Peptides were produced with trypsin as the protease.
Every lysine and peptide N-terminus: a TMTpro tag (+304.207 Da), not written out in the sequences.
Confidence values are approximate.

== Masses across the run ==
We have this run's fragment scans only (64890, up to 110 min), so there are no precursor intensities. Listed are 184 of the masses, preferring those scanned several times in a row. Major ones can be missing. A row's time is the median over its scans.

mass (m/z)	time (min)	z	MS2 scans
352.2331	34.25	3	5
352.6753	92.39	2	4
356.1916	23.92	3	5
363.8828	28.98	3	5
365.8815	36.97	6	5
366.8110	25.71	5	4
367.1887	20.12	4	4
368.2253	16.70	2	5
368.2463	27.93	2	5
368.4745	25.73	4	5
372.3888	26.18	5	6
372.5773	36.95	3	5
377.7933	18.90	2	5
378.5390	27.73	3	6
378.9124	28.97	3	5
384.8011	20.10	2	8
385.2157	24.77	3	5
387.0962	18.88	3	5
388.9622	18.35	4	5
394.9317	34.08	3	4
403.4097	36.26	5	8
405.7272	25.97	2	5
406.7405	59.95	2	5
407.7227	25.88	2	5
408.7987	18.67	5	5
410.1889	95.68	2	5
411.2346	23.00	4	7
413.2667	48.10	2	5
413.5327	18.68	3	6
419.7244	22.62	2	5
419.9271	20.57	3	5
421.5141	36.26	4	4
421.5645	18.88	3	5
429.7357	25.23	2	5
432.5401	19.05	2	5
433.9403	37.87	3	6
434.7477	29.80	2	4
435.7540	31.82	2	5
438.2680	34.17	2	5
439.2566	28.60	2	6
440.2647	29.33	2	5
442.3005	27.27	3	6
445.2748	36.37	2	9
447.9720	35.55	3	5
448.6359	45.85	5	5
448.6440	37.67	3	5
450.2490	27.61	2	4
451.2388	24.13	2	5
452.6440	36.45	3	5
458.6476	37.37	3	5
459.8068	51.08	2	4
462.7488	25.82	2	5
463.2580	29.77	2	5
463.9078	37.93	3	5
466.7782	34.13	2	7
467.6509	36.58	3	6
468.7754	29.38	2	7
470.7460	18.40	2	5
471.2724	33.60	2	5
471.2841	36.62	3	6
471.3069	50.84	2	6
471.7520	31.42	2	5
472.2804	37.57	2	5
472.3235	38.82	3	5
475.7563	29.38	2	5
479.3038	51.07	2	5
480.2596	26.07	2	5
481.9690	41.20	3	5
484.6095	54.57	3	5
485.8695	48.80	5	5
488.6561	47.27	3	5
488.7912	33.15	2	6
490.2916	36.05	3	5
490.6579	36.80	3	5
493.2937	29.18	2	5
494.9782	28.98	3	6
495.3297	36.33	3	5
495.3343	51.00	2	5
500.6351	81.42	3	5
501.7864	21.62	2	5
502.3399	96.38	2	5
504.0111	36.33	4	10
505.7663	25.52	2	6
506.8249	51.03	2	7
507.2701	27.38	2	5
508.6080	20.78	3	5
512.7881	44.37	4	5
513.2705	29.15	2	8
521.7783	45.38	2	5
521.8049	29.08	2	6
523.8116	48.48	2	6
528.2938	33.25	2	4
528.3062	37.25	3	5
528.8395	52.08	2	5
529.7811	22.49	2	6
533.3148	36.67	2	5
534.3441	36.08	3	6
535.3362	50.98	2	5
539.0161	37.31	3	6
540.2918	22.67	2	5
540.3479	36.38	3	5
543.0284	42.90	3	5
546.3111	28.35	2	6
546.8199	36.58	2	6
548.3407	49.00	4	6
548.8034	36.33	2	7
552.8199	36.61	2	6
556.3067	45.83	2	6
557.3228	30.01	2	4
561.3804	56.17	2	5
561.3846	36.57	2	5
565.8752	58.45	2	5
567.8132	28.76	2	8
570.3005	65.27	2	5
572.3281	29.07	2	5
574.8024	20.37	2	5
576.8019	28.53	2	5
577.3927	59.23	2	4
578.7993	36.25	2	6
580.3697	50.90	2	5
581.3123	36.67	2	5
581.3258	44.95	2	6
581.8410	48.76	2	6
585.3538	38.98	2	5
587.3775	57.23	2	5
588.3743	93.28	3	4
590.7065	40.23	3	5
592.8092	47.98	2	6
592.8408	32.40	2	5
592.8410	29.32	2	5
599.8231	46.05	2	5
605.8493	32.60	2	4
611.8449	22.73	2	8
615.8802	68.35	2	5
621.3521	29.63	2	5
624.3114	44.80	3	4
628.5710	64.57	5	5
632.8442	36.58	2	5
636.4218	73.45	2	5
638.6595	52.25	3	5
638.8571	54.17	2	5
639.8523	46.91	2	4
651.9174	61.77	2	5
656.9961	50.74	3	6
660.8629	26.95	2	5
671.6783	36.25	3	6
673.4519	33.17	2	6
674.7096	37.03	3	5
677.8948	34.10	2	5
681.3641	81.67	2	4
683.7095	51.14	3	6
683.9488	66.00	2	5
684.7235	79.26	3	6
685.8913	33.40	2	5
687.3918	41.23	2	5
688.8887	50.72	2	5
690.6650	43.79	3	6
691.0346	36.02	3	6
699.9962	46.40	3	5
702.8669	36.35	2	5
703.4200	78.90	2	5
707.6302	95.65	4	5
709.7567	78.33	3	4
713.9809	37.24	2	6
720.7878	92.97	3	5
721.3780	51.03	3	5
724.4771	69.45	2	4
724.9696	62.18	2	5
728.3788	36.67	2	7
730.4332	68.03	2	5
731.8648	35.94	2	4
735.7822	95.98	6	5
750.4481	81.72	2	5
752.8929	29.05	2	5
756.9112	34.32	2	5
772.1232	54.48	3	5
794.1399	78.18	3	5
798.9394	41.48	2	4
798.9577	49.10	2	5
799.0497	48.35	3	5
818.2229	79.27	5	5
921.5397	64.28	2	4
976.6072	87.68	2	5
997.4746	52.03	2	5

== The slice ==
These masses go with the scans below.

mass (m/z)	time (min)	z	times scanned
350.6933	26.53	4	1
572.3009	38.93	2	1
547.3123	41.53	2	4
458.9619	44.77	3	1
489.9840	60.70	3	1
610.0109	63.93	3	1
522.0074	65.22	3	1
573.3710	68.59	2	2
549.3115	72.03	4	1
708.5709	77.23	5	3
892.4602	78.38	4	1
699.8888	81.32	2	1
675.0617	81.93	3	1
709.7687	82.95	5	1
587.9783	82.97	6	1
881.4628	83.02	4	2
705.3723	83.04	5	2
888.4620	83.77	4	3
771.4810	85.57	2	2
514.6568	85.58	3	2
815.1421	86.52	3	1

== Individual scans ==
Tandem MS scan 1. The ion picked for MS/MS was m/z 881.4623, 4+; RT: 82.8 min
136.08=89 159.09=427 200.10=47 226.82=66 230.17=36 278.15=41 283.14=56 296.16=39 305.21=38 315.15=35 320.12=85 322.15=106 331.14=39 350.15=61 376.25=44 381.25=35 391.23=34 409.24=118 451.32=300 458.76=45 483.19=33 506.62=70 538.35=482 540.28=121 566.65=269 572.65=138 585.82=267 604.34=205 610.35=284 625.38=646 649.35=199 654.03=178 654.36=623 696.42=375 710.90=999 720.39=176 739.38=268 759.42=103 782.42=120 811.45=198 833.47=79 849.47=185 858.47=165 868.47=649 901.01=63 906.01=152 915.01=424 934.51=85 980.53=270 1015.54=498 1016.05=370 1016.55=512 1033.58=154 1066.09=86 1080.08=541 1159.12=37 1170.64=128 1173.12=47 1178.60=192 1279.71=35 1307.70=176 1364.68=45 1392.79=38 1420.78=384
Peptide matches:
1) ATGDIATVHHLPPTLMAQWYFGDASSK (confident)
Interpreted peaks: 451.32: y1, 538.35: y2, 625.38: y3, 696.42: y4, 811.45: y5, 868.47: y6, 1015.54: y7, 1178.60: y8, 1364.68: y9, 376.25: b1, 649.35: b4, 833.47: b6, 934.51: b7, 1033.58: b8, 1170.64: b9, 585.82: b9++, 1307.70: b10, 654.36: b10++, 1420.78: b11, 710.90: b11++, 759.42: b12++, 506.62: b12+++, 858.47: b14++, 572.65: b14+++, 915.01: b15++, 610.35: b15+++, 980.53: b16++, 654.03: b16+++, 1016.05: b17++, 1080.08: b18++, 720.39: b18+++, 1173.12: b19++, 782.42: b19+++, 849.47: b14-H2O++, 906.01: b15-H2O++, 1279.71: a10, 1392.79: a11, 200.10: internal AQ, 278.15: internal PPT-H2O, 296.16: internal PPT, 315.15: internal QW, 320.12: internal FGD, 322.15: internal WY-CO, 331.14: internal MAQ, 350.15: internal WY, 409.24: internal LPPT, 483.19: internal YFGD, 540.28: internal PPTLM, 136.08: Y immonium, 159.09: W immonium, 305.21: whole tag, 1016.55: b17++ iso1

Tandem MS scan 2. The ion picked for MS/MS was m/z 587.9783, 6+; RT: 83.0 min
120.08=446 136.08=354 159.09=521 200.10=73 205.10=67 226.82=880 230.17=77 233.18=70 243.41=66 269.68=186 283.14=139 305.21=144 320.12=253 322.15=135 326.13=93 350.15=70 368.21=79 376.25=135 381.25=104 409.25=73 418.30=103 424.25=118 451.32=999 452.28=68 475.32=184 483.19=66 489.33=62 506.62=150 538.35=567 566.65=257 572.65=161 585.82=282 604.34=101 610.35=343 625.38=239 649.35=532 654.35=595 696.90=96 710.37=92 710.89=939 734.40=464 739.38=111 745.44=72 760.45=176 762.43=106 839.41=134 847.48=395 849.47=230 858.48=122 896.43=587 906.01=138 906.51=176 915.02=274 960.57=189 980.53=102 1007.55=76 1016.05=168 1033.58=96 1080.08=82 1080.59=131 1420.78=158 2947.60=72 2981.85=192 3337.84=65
The same neutral mass as scan 1, in a different charge state and at about the same time. The peaks in common include that scan's b15++, b15+++, b16++, b17++, b18++, y1, y2 and y3.
Peptide matches:
1) ATGDIATVHHLPPTLMAQWYFGDASSK (confident)
Interpreted peaks: 451.32: y1, 538.35: y2, 269.68: y2++, 625.38: y3, 376.25: b1, 649.35: b4, 762.43: b5, 1033.58: b8, 585.82: b9++, 654.35: b10++, 1420.78: b11, 710.89: b11++, 506.62: b12+++, 858.48: b14++, 572.65: b14+++, 915.02: b15++, 610.35: b15+++, 980.53: b16++, 1016.05: b17++, 1080.08: b18++, 849.47: b14-H2O++, 906.01: b15-H2O++, 200.10: internal AQ, 205.10: internal FG, 320.12: internal FGD, 322.15: internal WY-CO, 350.15: internal WY, 409.25: internal LPPT, 483.19: internal YFGD, 120.08: F immonium, 136.08: Y immonium, 159.09: W immonium, 305.21: whole tag, 906.51: b15-H2O++ iso1, 1080.59: b18++ iso1

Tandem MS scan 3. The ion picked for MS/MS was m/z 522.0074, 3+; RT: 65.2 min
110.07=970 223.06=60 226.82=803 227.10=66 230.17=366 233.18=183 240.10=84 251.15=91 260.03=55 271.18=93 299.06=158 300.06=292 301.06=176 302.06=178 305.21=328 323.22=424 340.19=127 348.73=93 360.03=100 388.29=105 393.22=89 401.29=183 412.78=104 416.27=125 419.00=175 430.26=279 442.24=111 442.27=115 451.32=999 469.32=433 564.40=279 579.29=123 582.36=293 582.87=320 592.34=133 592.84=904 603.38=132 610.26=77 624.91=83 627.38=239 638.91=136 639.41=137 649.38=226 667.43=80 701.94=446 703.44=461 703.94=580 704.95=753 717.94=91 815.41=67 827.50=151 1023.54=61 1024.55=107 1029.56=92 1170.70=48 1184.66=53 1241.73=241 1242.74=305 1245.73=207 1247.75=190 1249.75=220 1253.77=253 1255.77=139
Peptide matches:
1) KSIPELLR (leaning)
Interpreted peaks: 401.29: y3, 627.38: y5, 827.50: y7, 412.78: b2++, 469.32: b3++, 582.36: b5++, 638.91: b6++, 271.18: y2-NH3, 305.21: whole tag, 582.87: b5++ iso1, 639.41: b6++ iso1

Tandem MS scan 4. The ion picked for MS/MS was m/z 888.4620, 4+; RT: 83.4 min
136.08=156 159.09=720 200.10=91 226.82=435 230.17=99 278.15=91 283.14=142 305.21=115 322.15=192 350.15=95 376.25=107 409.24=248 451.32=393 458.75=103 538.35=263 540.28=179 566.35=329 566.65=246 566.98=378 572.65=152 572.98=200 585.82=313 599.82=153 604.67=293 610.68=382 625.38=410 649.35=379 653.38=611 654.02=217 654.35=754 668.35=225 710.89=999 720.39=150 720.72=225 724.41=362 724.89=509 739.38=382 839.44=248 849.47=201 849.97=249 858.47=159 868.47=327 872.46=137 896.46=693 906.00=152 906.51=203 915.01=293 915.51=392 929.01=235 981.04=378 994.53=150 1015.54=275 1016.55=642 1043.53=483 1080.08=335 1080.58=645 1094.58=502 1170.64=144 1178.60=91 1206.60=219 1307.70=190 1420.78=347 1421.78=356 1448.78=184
Peptide matches:
1) ATGDIATVHHLPPTLMAQWYFGDAS(+27.99)SK (tentative)
2) ATGDIATVHHLPPTLMAQWYFGDASS(+27.99)K (tentative)
Too few site-determining ions to place the modification firmly.
Interpreted peaks under the best match: 451.32: y1, 538.35: y2, 653.38: y3, 724.41: y4, 839.44: y5, 896.46: y6, 1043.53: y7, 1206.60: y8, 376.25: b1, 649.35: b4, 1170.64: b9, 585.82: b9++, 1307.70: b10, 654.35: b10++, 1420.78: b11, 710.89: b11++, 858.47: b14++, 572.65: b14+++, 915.01: b15++, 654.02: b16+++, 1080.08: b18++, 720.39: b18+++, 849.47: b14-H2O++, 906.00: b15-H2O++, 200.10: internal AQ, 322.15: internal WY-CO, 350.15: internal WY, 409.24: internal LPPT, 540.28: internal PPTLM, 136.08: Y immonium, 159.09: W immonium, 305.21: whole tag, 572.98: b14+++ iso1, 720.72: b18+++ iso1, 849.97: b14-H2O++ iso1, 906.51: b15-H2O++ iso1, 915.51: b15++ iso1, 1080.58: b18++ iso1, 1421.78: b11 iso1

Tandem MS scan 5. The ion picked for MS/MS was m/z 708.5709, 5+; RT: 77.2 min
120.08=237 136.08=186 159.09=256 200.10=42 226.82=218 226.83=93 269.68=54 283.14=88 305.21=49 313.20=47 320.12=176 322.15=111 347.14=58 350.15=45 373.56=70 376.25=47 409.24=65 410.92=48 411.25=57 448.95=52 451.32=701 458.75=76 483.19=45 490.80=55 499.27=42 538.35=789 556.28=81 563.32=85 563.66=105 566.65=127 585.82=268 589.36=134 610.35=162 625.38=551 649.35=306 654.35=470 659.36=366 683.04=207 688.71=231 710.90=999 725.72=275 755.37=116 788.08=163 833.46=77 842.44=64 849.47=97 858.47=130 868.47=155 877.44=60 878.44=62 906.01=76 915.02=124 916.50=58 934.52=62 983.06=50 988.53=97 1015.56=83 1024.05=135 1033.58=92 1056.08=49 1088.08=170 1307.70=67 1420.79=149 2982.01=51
Compared with scan 2, the neutral mass is about 15.99 Da heavier. Recurring here: that scan's b11++, b14++, b15++, b15+++, y1, y2, y2++ and y3. Shifted by that mass, divided by the ion's charge: scan 2's b16++ to 988.53, b17++ to 1024.05, b18++ to 1088.08.
Peptide matches:
1) ATGDIATVHHLPPTLM(+15.99)AQWYFGDASSK (confident)
Interpreted peaks: 451.32: y1, 538.35: y2, 269.68: y2++, 625.38: y3, 313.20: y3++, 868.47: y6, 376.25: b1, 649.35: b4, 833.46: b6, 934.52: b7, 1033.58: b8, 585.82: b9++, 1307.70: b10, 654.35: b10++, 1420.79: b11, 710.90: b11++, 858.47: b14++, 915.02: b15++, 610.35: b15+++, 988.53: b16++, 659.36: b16+++, 1024.05: b17++, 683.04: b17+++, 1088.08: b18++, 725.72: b18+++, 499.27: y7-H2O++, 916.50: b7-H2O, 849.47: b14-H2O++, 906.01: b15-H2O++, 200.10: internal AQ, 320.12: internal FGD, 322.15: internal WY-CO, 347.14: internal M(+15.99)AQ, 350.15: internal WY, 409.24: internal LPPT, 483.19: internal YFGD, 556.28: internal PPTLM(+15.99), 120.08: F immonium, 136.08: Y immonium, 159.09: W immonium, 305.21: whole tag

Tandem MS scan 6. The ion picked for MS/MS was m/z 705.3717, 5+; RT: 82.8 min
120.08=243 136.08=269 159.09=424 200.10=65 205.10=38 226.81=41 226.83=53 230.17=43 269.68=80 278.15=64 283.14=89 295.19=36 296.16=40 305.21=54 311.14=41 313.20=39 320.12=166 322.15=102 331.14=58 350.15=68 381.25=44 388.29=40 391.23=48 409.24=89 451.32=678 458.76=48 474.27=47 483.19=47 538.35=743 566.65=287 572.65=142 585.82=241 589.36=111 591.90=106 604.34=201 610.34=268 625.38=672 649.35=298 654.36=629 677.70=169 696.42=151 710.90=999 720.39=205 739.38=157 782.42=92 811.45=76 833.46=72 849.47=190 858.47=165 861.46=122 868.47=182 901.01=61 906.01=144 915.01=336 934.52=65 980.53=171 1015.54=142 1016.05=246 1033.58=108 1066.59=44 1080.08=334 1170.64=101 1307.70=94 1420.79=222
Same neutral mass as scan 1, in a different charge state and at about the same time. Shared peaks include scan 1's b19+++, y1, y2, y3, y4, y5, y6 and y7.
Peptide matches:
1) ATGDIATVHHLPPTLMAQWYFGDASSK (confident)
Interpreted peaks: 451.32: y1, 538.35: y2, 269.68: y2++, 625.38: y3, 313.20: y3++, 696.42: y4, 811.45: y5, 868.47: y6, 1015.54: y7, 649.35: b4, 833.46: b6, 934.52: b7, 1033.58: b8, 1170.64: b9, 585.82: b9++, 1307.70: b10, 654.36: b10++, 1420.79: b11, 710.90: b11++, 474.27: b11+++, 858.47: b14++, 572.65: b14+++, 915.01: b15++, 610.34: b15+++, 980.53: b16++, 1016.05: b17++, 677.70: b17+++, 1080.08: b18++, 720.39: b18+++, 782.42: b19+++, 849.47: b14-H2O++, 906.01: b15-H2O++, 200.10: internal AQ, 205.10: internal FG, 278.15: internal PPT-H2O, 283.14: internal YF-CO, 296.16: internal PPT, 311.14: internal YF, 320.12: internal FGD, 322.15: internal WY-CO, 331.14: internal MAQ, 350.15: internal WY, 409.24: internal LPPT, 483.19: internal YFGD, 120.08: F immonium, 136.08: Y immonium, 159.09: W immonium, 305.21: whole tag

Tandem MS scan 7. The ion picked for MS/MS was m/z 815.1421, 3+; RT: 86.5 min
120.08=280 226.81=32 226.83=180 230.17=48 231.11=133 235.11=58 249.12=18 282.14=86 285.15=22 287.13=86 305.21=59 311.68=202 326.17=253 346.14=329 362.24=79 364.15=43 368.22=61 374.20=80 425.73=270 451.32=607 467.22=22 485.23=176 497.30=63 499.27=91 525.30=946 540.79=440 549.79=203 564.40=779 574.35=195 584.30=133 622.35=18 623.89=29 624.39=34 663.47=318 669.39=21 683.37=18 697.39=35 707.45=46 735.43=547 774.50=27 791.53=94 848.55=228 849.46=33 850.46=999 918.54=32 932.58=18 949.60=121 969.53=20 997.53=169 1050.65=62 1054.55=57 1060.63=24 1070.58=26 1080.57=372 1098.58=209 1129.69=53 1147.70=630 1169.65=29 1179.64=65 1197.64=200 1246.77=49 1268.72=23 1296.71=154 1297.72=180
Peptide matches:
1) GYPLDFTVVPTTGQVLK (confident)
Interpreted peaks: 451.32: y1, 564.40: y2, 663.47: y3, 791.53: y4, 848.55: y5, 949.60: y6, 1050.65: y7, 1147.70: y8, 574.35: y8++, 1246.77: y9, 623.89: y9++, 362.24: b1, 525.30: b2, 622.35: b3, 735.43: b4, 850.46: b5, 997.53: b6, 1098.58: b7, 1197.64: b8, 1296.71: b9, 774.50: y4-NH3, 932.58: y6-NH3, 1129.69: y8-H2O, 1080.57: b7-H2O, 1179.64: b8-H2O, 497.30: a2, 969.53: a6, 1070.58: a7, 1169.65: a8, 1268.72: a9, 231.11: internal FT-H2O, 249.12: internal FT, 285.15: internal GQV, 287.13: internal TGQ, 326.17: internal PLD, 346.14: internal DFT-H2O, 364.15: internal DFT, 485.23: internal PTTGQ, 584.30: internal PTTGQV, 120.08: F immonium, 305.21: whole tag, 624.39: y9++ iso1, 1297.72: b9 iso1

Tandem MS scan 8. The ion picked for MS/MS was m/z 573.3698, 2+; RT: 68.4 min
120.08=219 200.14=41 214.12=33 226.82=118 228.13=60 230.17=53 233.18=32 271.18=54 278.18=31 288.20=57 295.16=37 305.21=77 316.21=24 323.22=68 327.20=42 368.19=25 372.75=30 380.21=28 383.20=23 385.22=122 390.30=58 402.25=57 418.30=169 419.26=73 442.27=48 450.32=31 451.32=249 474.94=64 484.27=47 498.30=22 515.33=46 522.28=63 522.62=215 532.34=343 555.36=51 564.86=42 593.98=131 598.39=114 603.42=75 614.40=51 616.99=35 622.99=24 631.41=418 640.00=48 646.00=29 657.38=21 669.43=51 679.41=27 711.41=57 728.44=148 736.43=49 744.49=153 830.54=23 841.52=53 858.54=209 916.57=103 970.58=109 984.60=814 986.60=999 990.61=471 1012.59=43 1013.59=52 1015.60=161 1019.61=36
Peptide matches:
1) LNVINIR (confident)
Interpreted peaks: 288.20: y2, 402.25: y3, 515.33: y4, 614.40: y5, 728.44: y6, 418.30: b1, 532.34: b2, 631.41: b3, 744.49: b4, 858.54: b5, 271.18: y2-NH3, 385.22: y3-NH3, 498.30: y4-NH3, 711.41: y6-NH3, 390.30: a1, 603.42: a3, 830.54: a5, 564.86: precursor-NH3++, 327.20: internal NVI, 305.21: whole tag

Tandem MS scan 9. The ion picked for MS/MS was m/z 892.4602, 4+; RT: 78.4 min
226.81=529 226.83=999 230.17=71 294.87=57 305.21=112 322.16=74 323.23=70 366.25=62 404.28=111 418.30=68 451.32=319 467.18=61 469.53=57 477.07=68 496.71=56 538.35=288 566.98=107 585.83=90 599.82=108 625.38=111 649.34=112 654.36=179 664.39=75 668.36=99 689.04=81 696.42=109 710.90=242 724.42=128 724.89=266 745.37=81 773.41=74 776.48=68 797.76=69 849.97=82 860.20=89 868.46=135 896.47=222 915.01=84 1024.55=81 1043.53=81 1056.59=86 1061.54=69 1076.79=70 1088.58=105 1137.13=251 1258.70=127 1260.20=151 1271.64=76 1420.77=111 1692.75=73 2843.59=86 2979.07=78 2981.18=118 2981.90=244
Peptide matches: none found

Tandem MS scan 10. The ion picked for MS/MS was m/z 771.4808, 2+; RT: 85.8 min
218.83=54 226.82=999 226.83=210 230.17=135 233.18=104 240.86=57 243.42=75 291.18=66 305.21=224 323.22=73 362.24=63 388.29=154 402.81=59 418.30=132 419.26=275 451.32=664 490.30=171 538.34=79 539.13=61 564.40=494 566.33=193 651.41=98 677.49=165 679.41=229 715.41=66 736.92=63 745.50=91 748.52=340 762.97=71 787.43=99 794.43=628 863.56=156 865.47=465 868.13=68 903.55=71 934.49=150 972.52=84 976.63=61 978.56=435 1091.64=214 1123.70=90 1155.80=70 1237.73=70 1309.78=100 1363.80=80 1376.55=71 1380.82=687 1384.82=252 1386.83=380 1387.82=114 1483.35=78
Peptide matches:
1) NFIDAIIK (confident)
Interpreted peaks: 451.32: y1, 564.40: y2, 677.49: y3, 748.52: y4, 863.56: y5, 976.63: y6, 1123.70: y7, 419.26: b1, 566.33: b2, 679.41: b3, 794.43: b4, 865.47: b5, 978.56: b6, 1091.64: b7, 651.41: a3, 762.97: precursor-NH3++, 305.21: whole tag

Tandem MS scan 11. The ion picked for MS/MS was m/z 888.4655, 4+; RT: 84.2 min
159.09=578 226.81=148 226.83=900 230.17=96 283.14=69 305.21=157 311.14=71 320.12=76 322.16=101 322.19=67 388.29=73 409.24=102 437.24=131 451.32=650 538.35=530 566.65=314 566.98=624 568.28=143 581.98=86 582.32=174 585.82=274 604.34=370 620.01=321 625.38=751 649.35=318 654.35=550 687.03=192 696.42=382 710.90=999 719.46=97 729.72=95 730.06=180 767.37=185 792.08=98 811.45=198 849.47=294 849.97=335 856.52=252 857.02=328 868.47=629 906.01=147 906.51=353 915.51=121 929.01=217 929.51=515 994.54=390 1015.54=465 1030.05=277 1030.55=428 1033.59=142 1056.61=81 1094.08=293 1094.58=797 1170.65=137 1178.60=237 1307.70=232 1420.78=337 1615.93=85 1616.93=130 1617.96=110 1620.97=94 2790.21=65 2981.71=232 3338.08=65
Against scan 2, this peptide measures about 28.01 Da heavier. Shared peaks include scan 2's b8, b9++, b10++, b11, b11++, y1, y2 and y3. Shifted by that mass, divided by the ion's charge: scan 2's b14+++ to 581.98, b15++ to 929.01, b16++ to 994.54, b17++ to 1030.05, b18++ to 1094.08.
Peptide matches:
1) ATGDIATVHHLPPT(+27.99)LMAQWYFGDASSK (fairly confident)
Interpreted peaks: 451.32: y1, 538.35: y2, 625.38: y3, 696.42: y4, 811.45: y5, 868.47: y6, 1015.54: y7, 1178.60: y8, 649.35: b4, 1033.59: b8, 1170.65: b9, 585.82: b9++, 1307.70: b10, 654.35: b10++, 1420.78: b11, 710.90: b11++, 581.98: b14+++, 929.01: b15++, 994.54: b16++, 1030.05: b17++, 687.03: b17+++, 1094.08: b18++, 729.72: b18+++, 283.14: internal YF-CO, 311.14: internal YF, 320.12: internal FGD, 437.24: internal LPPT(+27.99), 568.28: internal PPT(+27.99)LM, 159.09: W immonium, 305.21: whole tag, 582.32: b14+++ iso1, 730.06: b18+++ iso1, 1030.55: b17++ iso1

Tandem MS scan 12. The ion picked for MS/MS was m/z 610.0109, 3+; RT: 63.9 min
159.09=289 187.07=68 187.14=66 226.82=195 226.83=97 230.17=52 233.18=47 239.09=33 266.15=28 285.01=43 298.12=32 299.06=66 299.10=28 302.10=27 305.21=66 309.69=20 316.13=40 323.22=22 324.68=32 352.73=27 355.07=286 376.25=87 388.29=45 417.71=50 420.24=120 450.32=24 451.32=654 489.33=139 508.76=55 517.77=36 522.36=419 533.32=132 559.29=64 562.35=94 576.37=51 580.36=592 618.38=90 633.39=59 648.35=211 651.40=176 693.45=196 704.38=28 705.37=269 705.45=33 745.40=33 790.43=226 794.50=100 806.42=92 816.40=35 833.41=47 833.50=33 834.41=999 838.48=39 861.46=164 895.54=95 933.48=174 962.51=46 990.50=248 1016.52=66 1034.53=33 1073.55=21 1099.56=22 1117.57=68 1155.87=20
Peptide matches:
1) DIDGEVTTLEK (confident)
Interpreted peaks: 451.32: y1, 580.36: y2, 693.45: y3, 794.50: y4, 895.54: y5, 420.24: b1, 533.32: b2, 648.35: b3, 705.37: b4, 834.41: b5, 933.48: b6, 1034.53: b7, 562.35: y2-H2O, 816.40: b5-H2O, 1016.52: b7-H2O, 1117.57: b8-H2O, 806.42: a5, 187.07: internal GE, 302.10: internal DGE, 305.21: whole tag
Likely interfering peptide: ALEGDAEWEAK, 3+, precursor 609.66. Ions: 489.33: b2, 522.36: y2, 618.38: b3, 651.40: y3, 790.43: b5, 861.46: b6, 990.50: b7

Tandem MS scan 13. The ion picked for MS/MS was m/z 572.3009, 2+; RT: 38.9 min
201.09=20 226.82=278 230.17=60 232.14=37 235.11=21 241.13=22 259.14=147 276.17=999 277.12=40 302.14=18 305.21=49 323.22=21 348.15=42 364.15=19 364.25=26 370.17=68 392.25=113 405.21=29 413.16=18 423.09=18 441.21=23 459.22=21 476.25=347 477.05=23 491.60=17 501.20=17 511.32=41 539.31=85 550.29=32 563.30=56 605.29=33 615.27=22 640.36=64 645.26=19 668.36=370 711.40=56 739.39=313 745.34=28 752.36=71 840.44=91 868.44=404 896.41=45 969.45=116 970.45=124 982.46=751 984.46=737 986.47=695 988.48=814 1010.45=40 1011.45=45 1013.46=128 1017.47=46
Peptide matches:
1) SFEAETR (confident)
Interpreted peaks: 276.17: y2, 405.21: y3, 476.25: y4, 605.29: y5, 752.36: y6, 392.25: b1, 539.31: b2, 668.36: b3, 739.39: b4, 868.44: b5, 259.14: y2-NH3, 459.22: y4-NH3, 364.25: a1, 511.32: a2, 640.36: a3, 711.40: a4, 840.44: a5, 563.30: precursor-H2O++, 201.09: internal EA, 277.12: internal FE, 302.14: internal AET, 348.15: internal FEA, 305.21: whole tag

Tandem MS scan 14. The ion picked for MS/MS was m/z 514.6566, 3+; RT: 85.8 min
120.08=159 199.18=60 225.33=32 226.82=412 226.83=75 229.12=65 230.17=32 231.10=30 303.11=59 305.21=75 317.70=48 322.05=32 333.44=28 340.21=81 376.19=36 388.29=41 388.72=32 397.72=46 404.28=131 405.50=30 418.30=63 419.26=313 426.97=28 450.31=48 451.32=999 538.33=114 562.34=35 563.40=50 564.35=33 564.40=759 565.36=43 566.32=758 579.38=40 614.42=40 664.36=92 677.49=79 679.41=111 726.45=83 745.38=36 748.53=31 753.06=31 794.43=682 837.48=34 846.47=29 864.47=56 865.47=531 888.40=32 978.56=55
Same neutral mass as scan 10, at another charge and at about the same time. Recurring here: that scan's b2, b3, b4, b5, b6, y1, y2 and y3.
Peptide matches:
1) NFIDAIIK (confident)
Interpreted peaks: 451.32: y1, 564.40: y2, 677.49: y3, 419.26: b1, 566.32: b2, 679.41: b3, 794.43: b4, 865.47: b5, 978.56: b6, 538.33: a2, 837.48: a5, 229.12: internal ID, 376.19: internal FID, 120.08: F immonium, 305.21: whole tag

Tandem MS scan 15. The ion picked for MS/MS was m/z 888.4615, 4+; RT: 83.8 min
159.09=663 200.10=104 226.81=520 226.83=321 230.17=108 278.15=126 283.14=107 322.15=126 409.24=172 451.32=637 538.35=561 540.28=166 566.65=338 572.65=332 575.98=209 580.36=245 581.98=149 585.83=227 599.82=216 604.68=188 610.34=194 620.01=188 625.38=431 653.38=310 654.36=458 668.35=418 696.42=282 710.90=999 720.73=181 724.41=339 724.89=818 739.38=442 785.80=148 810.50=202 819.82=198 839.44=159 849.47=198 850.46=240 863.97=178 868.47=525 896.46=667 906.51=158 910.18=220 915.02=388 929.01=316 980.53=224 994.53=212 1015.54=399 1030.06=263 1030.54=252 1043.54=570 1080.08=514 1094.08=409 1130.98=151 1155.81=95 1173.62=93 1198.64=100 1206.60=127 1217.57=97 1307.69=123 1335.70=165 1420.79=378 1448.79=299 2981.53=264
Same neutral mass and time as scan 11, whose b16++, b17++, b18++, y2, y3, y4, y6 and y7 recur. So it is probably the same peptide, though this scan can't settle it alone.
Peptide matches: no reliable match

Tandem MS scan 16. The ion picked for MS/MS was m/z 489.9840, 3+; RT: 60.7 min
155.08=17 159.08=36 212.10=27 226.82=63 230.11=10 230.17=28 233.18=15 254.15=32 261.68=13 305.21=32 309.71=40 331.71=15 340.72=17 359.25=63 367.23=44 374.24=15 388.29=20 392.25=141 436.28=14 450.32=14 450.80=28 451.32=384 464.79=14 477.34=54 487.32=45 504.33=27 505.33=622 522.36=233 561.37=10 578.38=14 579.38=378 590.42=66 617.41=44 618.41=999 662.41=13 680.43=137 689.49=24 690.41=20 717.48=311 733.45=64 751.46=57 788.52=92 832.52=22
Peptide matches:
1) SIIVATGAK (confident)
Interpreted peaks: 451.32: y1, 522.36: y2, 261.68: y2++, 579.38: y3, 680.43: y4, 340.72: y4++, 751.46: y5, 392.25: b1, 505.33: b2, 618.41: b3, 717.48: b4, 788.52: b5, 561.37: y3-H2O, 662.41: y4-H2O, 331.71: y4-H2O++, 733.45: y5-H2O, 367.23: y5-H2O++, 832.52: y6-H2O, 487.32: b2-H2O, 477.34: a2, 590.42: a3, 689.49: a4, 159.08: internal TG, 212.10: internal ATG-H2O, 230.11: internal ATG, 305.21: whole tag

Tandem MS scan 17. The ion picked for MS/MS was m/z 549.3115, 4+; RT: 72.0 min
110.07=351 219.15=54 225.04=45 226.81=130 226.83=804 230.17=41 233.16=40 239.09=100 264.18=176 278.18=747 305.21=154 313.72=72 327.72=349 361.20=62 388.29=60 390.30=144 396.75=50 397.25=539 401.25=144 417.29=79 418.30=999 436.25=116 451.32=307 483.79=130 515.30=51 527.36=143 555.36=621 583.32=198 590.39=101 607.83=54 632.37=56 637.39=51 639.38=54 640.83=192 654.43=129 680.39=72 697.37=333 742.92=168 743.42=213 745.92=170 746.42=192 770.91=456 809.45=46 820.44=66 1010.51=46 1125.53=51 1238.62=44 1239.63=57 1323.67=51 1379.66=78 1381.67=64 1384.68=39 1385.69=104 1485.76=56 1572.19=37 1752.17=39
Peptide matches:
1) LHVFLDQEDWRK (confident)
Interpreted peaks: 451.32: y1, 397.25: y3++, 583.32: y6++, 640.83: y7++, 697.37: y8++, 770.91: y9++, 820.44: y10++, 418.30: b1, 555.36: b2, 278.18: b2++, 654.43: b3, 327.72: b3++, 401.25: b4++, 515.30: b6++, 590.39: y2-NH3, 390.30: a1, 527.36: a2, 110.07: H immonium, 305.21: whole tag

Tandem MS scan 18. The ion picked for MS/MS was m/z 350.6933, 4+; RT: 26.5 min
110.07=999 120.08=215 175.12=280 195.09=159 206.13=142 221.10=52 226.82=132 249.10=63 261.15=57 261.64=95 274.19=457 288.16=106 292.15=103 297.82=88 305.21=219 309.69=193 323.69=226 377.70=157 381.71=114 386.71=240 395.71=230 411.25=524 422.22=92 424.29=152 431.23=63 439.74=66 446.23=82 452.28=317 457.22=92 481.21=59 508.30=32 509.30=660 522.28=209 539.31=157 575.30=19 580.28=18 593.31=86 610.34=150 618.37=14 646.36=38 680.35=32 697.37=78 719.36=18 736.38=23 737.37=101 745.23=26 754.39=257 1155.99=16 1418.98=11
Peptide matches:
1) FGHGSAQHVR (confident)
Interpreted peaks: 175.12: y1, 274.19: y2, 411.25: y3, 206.13: y3++, 539.31: y4, 610.34: y5, 697.37: y6, 754.39: y7, 377.70: y7++, 446.23: y8++, 297.82: y8+++, 452.28: b1, 509.30: b2, 646.36: b3, 323.69: b3++, 395.71: b5++, 431.23: b6++, 522.28: y4-NH3, 261.64: y4-NH3++, 593.31: y5-NH3, 680.35: y6-NH3, 736.38: y7-H2O, 737.37: y7-NH3, 386.71: b5-H2O++, 422.22: b6-H2O++, 424.29: a1, 618.37: a3, 195.09: internal GH, 110.07: H immonium, 120.08: F immonium, 305.21: whole tag

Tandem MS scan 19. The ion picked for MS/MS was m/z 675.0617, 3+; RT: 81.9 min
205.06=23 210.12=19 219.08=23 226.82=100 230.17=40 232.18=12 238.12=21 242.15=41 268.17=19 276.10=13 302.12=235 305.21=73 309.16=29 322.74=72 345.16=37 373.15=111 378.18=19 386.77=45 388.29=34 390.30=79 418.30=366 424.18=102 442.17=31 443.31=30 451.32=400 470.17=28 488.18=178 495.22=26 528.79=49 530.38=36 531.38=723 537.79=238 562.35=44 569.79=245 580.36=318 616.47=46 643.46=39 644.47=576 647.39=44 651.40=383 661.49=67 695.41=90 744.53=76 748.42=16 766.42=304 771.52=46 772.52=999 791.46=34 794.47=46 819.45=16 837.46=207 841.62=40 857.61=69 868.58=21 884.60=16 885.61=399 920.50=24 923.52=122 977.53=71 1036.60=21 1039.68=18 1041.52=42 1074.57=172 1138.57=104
Peptide matches:
1) ILIQLPGM(+15.99)ADAEK (confident)
Interpreted peaks: 451.32: y1, 580.36: y2, 651.40: y3, 766.42: y4, 837.46: y5, 1041.52: y7, 1138.57: y8, 569.79: y8++, 418.30: b1, 531.38: b2, 644.47: b3, 772.52: b4, 885.61: b5, 1039.68: b7, 562.35: y2-H2O, 748.42: y4-H2O, 819.45: y5-H2O, 920.50: y6-CH4SO, 977.53: y7-CH4SO, 1074.57: y8-CH4SO, 537.79: y8-CH4SO++, 868.58: b5-NH3, 390.30: a1, 616.47: a3, 744.53: a4, 857.61: a5, 205.06: internal GM(+15.99), 219.08: internal M(+15.99)A, 242.15: internal IQ, 268.17: internal LPG, 276.10: internal GM(+15.99)A, 302.12: internal PGM(+15.99), 373.15: internal PGM(+15.99)A, 488.18: internal PGM(+15.99)AD, 305.21: whole tag

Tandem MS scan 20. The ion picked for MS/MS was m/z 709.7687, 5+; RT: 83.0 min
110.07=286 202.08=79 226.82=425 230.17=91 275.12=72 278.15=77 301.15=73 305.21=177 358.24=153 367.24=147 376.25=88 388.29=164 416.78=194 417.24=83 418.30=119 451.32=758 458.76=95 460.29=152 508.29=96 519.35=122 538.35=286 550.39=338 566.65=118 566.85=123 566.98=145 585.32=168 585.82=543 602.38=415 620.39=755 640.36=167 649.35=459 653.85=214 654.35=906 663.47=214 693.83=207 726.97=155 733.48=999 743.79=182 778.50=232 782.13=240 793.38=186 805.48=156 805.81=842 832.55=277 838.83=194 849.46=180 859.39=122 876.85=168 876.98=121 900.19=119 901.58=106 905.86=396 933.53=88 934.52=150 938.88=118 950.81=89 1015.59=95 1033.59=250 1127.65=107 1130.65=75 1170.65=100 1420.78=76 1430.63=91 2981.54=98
Peptide matches:
1) ATGDIATVHHLPPTLMAQWYFGDASSK + a sodium ion in place of a proton (+21.982 Da) (site open) (tentative)
Interpreted peaks: 451.32: y1, 538.35: y2, 693.83: y9++, 793.38: y11++, 376.25: b1, 649.35: b4, 934.52: b7, 1033.59: b8, 1170.65: b9, 585.82: b9++, 654.35: b10++, 1420.78: b11, 849.46: b14-H2O++, 110.07: H immonium, 305.21: whole tag

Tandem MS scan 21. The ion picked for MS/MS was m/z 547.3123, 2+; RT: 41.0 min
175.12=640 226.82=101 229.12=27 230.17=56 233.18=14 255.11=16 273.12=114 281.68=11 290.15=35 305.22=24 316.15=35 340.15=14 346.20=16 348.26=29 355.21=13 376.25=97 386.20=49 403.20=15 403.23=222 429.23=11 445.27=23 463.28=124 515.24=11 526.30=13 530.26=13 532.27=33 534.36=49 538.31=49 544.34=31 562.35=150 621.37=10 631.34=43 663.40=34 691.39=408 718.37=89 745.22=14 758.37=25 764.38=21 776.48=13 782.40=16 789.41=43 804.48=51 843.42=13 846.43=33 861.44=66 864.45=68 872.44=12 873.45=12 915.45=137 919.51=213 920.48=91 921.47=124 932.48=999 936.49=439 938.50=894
Peptide matches:
1) ASVEIDR (confident)
Interpreted peaks: 175.12: y1, 290.15: y2, 403.23: y3, 532.27: y4, 631.34: y5, 718.37: y6, 376.25: b1, 463.28: b2, 562.35: b3, 691.39: b4, 804.48: b5, 919.51: b6, 273.12: y2-NH3, 386.20: y3-NH3, 515.24: y4-NH3, 445.27: b2-H2O, 544.34: b3-H2O, 348.26: a1, 534.36: a3, 663.40: a4, 776.48: a5, 538.31: precursor-H2O++, 229.12: internal VE, 316.15: internal SVE, 429.23: internal SVEI, 305.22: whole tag

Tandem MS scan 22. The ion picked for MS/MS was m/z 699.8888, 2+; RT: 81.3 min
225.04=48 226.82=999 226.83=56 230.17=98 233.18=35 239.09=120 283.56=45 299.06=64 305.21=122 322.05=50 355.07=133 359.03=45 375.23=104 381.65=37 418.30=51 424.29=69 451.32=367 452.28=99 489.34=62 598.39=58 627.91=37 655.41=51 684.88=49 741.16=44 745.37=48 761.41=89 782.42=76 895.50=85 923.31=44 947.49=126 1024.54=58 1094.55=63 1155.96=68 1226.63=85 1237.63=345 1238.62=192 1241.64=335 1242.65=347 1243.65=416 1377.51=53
Peptide matches:
1) FWSGIELSR (fairly confident)
Interpreted peaks: 375.23: y3, 761.41: y7, 947.49: y8, 452.28: b1, 782.42: b4, 895.50: b5, 1024.54: b6, 424.29: a1, 305.21: whole tag

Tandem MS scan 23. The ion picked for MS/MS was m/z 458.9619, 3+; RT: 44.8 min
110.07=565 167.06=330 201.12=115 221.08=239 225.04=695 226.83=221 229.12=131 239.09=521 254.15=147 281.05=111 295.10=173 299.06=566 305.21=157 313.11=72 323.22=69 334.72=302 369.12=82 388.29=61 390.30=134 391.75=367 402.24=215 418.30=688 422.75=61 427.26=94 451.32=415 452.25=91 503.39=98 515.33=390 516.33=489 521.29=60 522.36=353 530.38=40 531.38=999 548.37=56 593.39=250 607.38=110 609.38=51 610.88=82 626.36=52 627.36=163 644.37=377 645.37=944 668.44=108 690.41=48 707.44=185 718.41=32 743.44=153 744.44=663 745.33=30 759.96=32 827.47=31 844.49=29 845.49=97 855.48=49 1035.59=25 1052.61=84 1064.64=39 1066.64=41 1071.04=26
Peptide matches:
1) LIHNAAK (confident)
Interpreted peaks: 451.32: y1, 522.36: y2, 593.39: y3, 707.44: y4, 844.49: y5, 422.75: y5++, 418.30: b1, 531.38: b2, 668.44: b3, 334.72: b3++, 391.75: b4++, 427.26: b5++, 690.41: y4-NH3, 827.47: y5-NH3, 390.30: a1, 503.39: a2, 110.07: H immonium, 305.21: whole tag

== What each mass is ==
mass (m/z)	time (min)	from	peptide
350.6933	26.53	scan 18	FGHGSAQHVR
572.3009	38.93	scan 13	SFEAETR
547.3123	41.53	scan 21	ASVEIDR
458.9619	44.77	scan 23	LIHNAAK
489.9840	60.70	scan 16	SIIVATGAK
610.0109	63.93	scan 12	DIDGEVTTLEK
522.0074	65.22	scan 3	KSIPELLR (uncertain)
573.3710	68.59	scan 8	LNVINIR
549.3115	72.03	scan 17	LHVFLDQEDWRK
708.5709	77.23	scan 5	ATGDIATVHHLPPTLM(+15.99)AQWYFGDASSK
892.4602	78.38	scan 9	unknown
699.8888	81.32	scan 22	FWSGIELSR
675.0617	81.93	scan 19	ILIQLPGM(+15.99)ADAEK
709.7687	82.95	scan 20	ATGDIATVHHLPPTLMAQWYFGDASSK, carrying a sodium ion in place of a proton (+21.982 Da) at an undetermined site (only a guess)
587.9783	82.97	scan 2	ATGDIATVHHLPPTLMAQWYFGDASSK
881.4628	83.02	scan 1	ATGDIATVHHLPPTLMAQWYFGDASSK
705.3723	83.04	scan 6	ATGDIATVHHLPPTLMAQWYFGDASSK
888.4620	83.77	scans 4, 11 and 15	ATGDIATVHHLPPT(+27.99)LMAQWYFGDASSK
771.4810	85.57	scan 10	NFIDAIIK
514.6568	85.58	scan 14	NFIDAIIK
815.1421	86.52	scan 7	GYPLDFTVVPTTGQVLK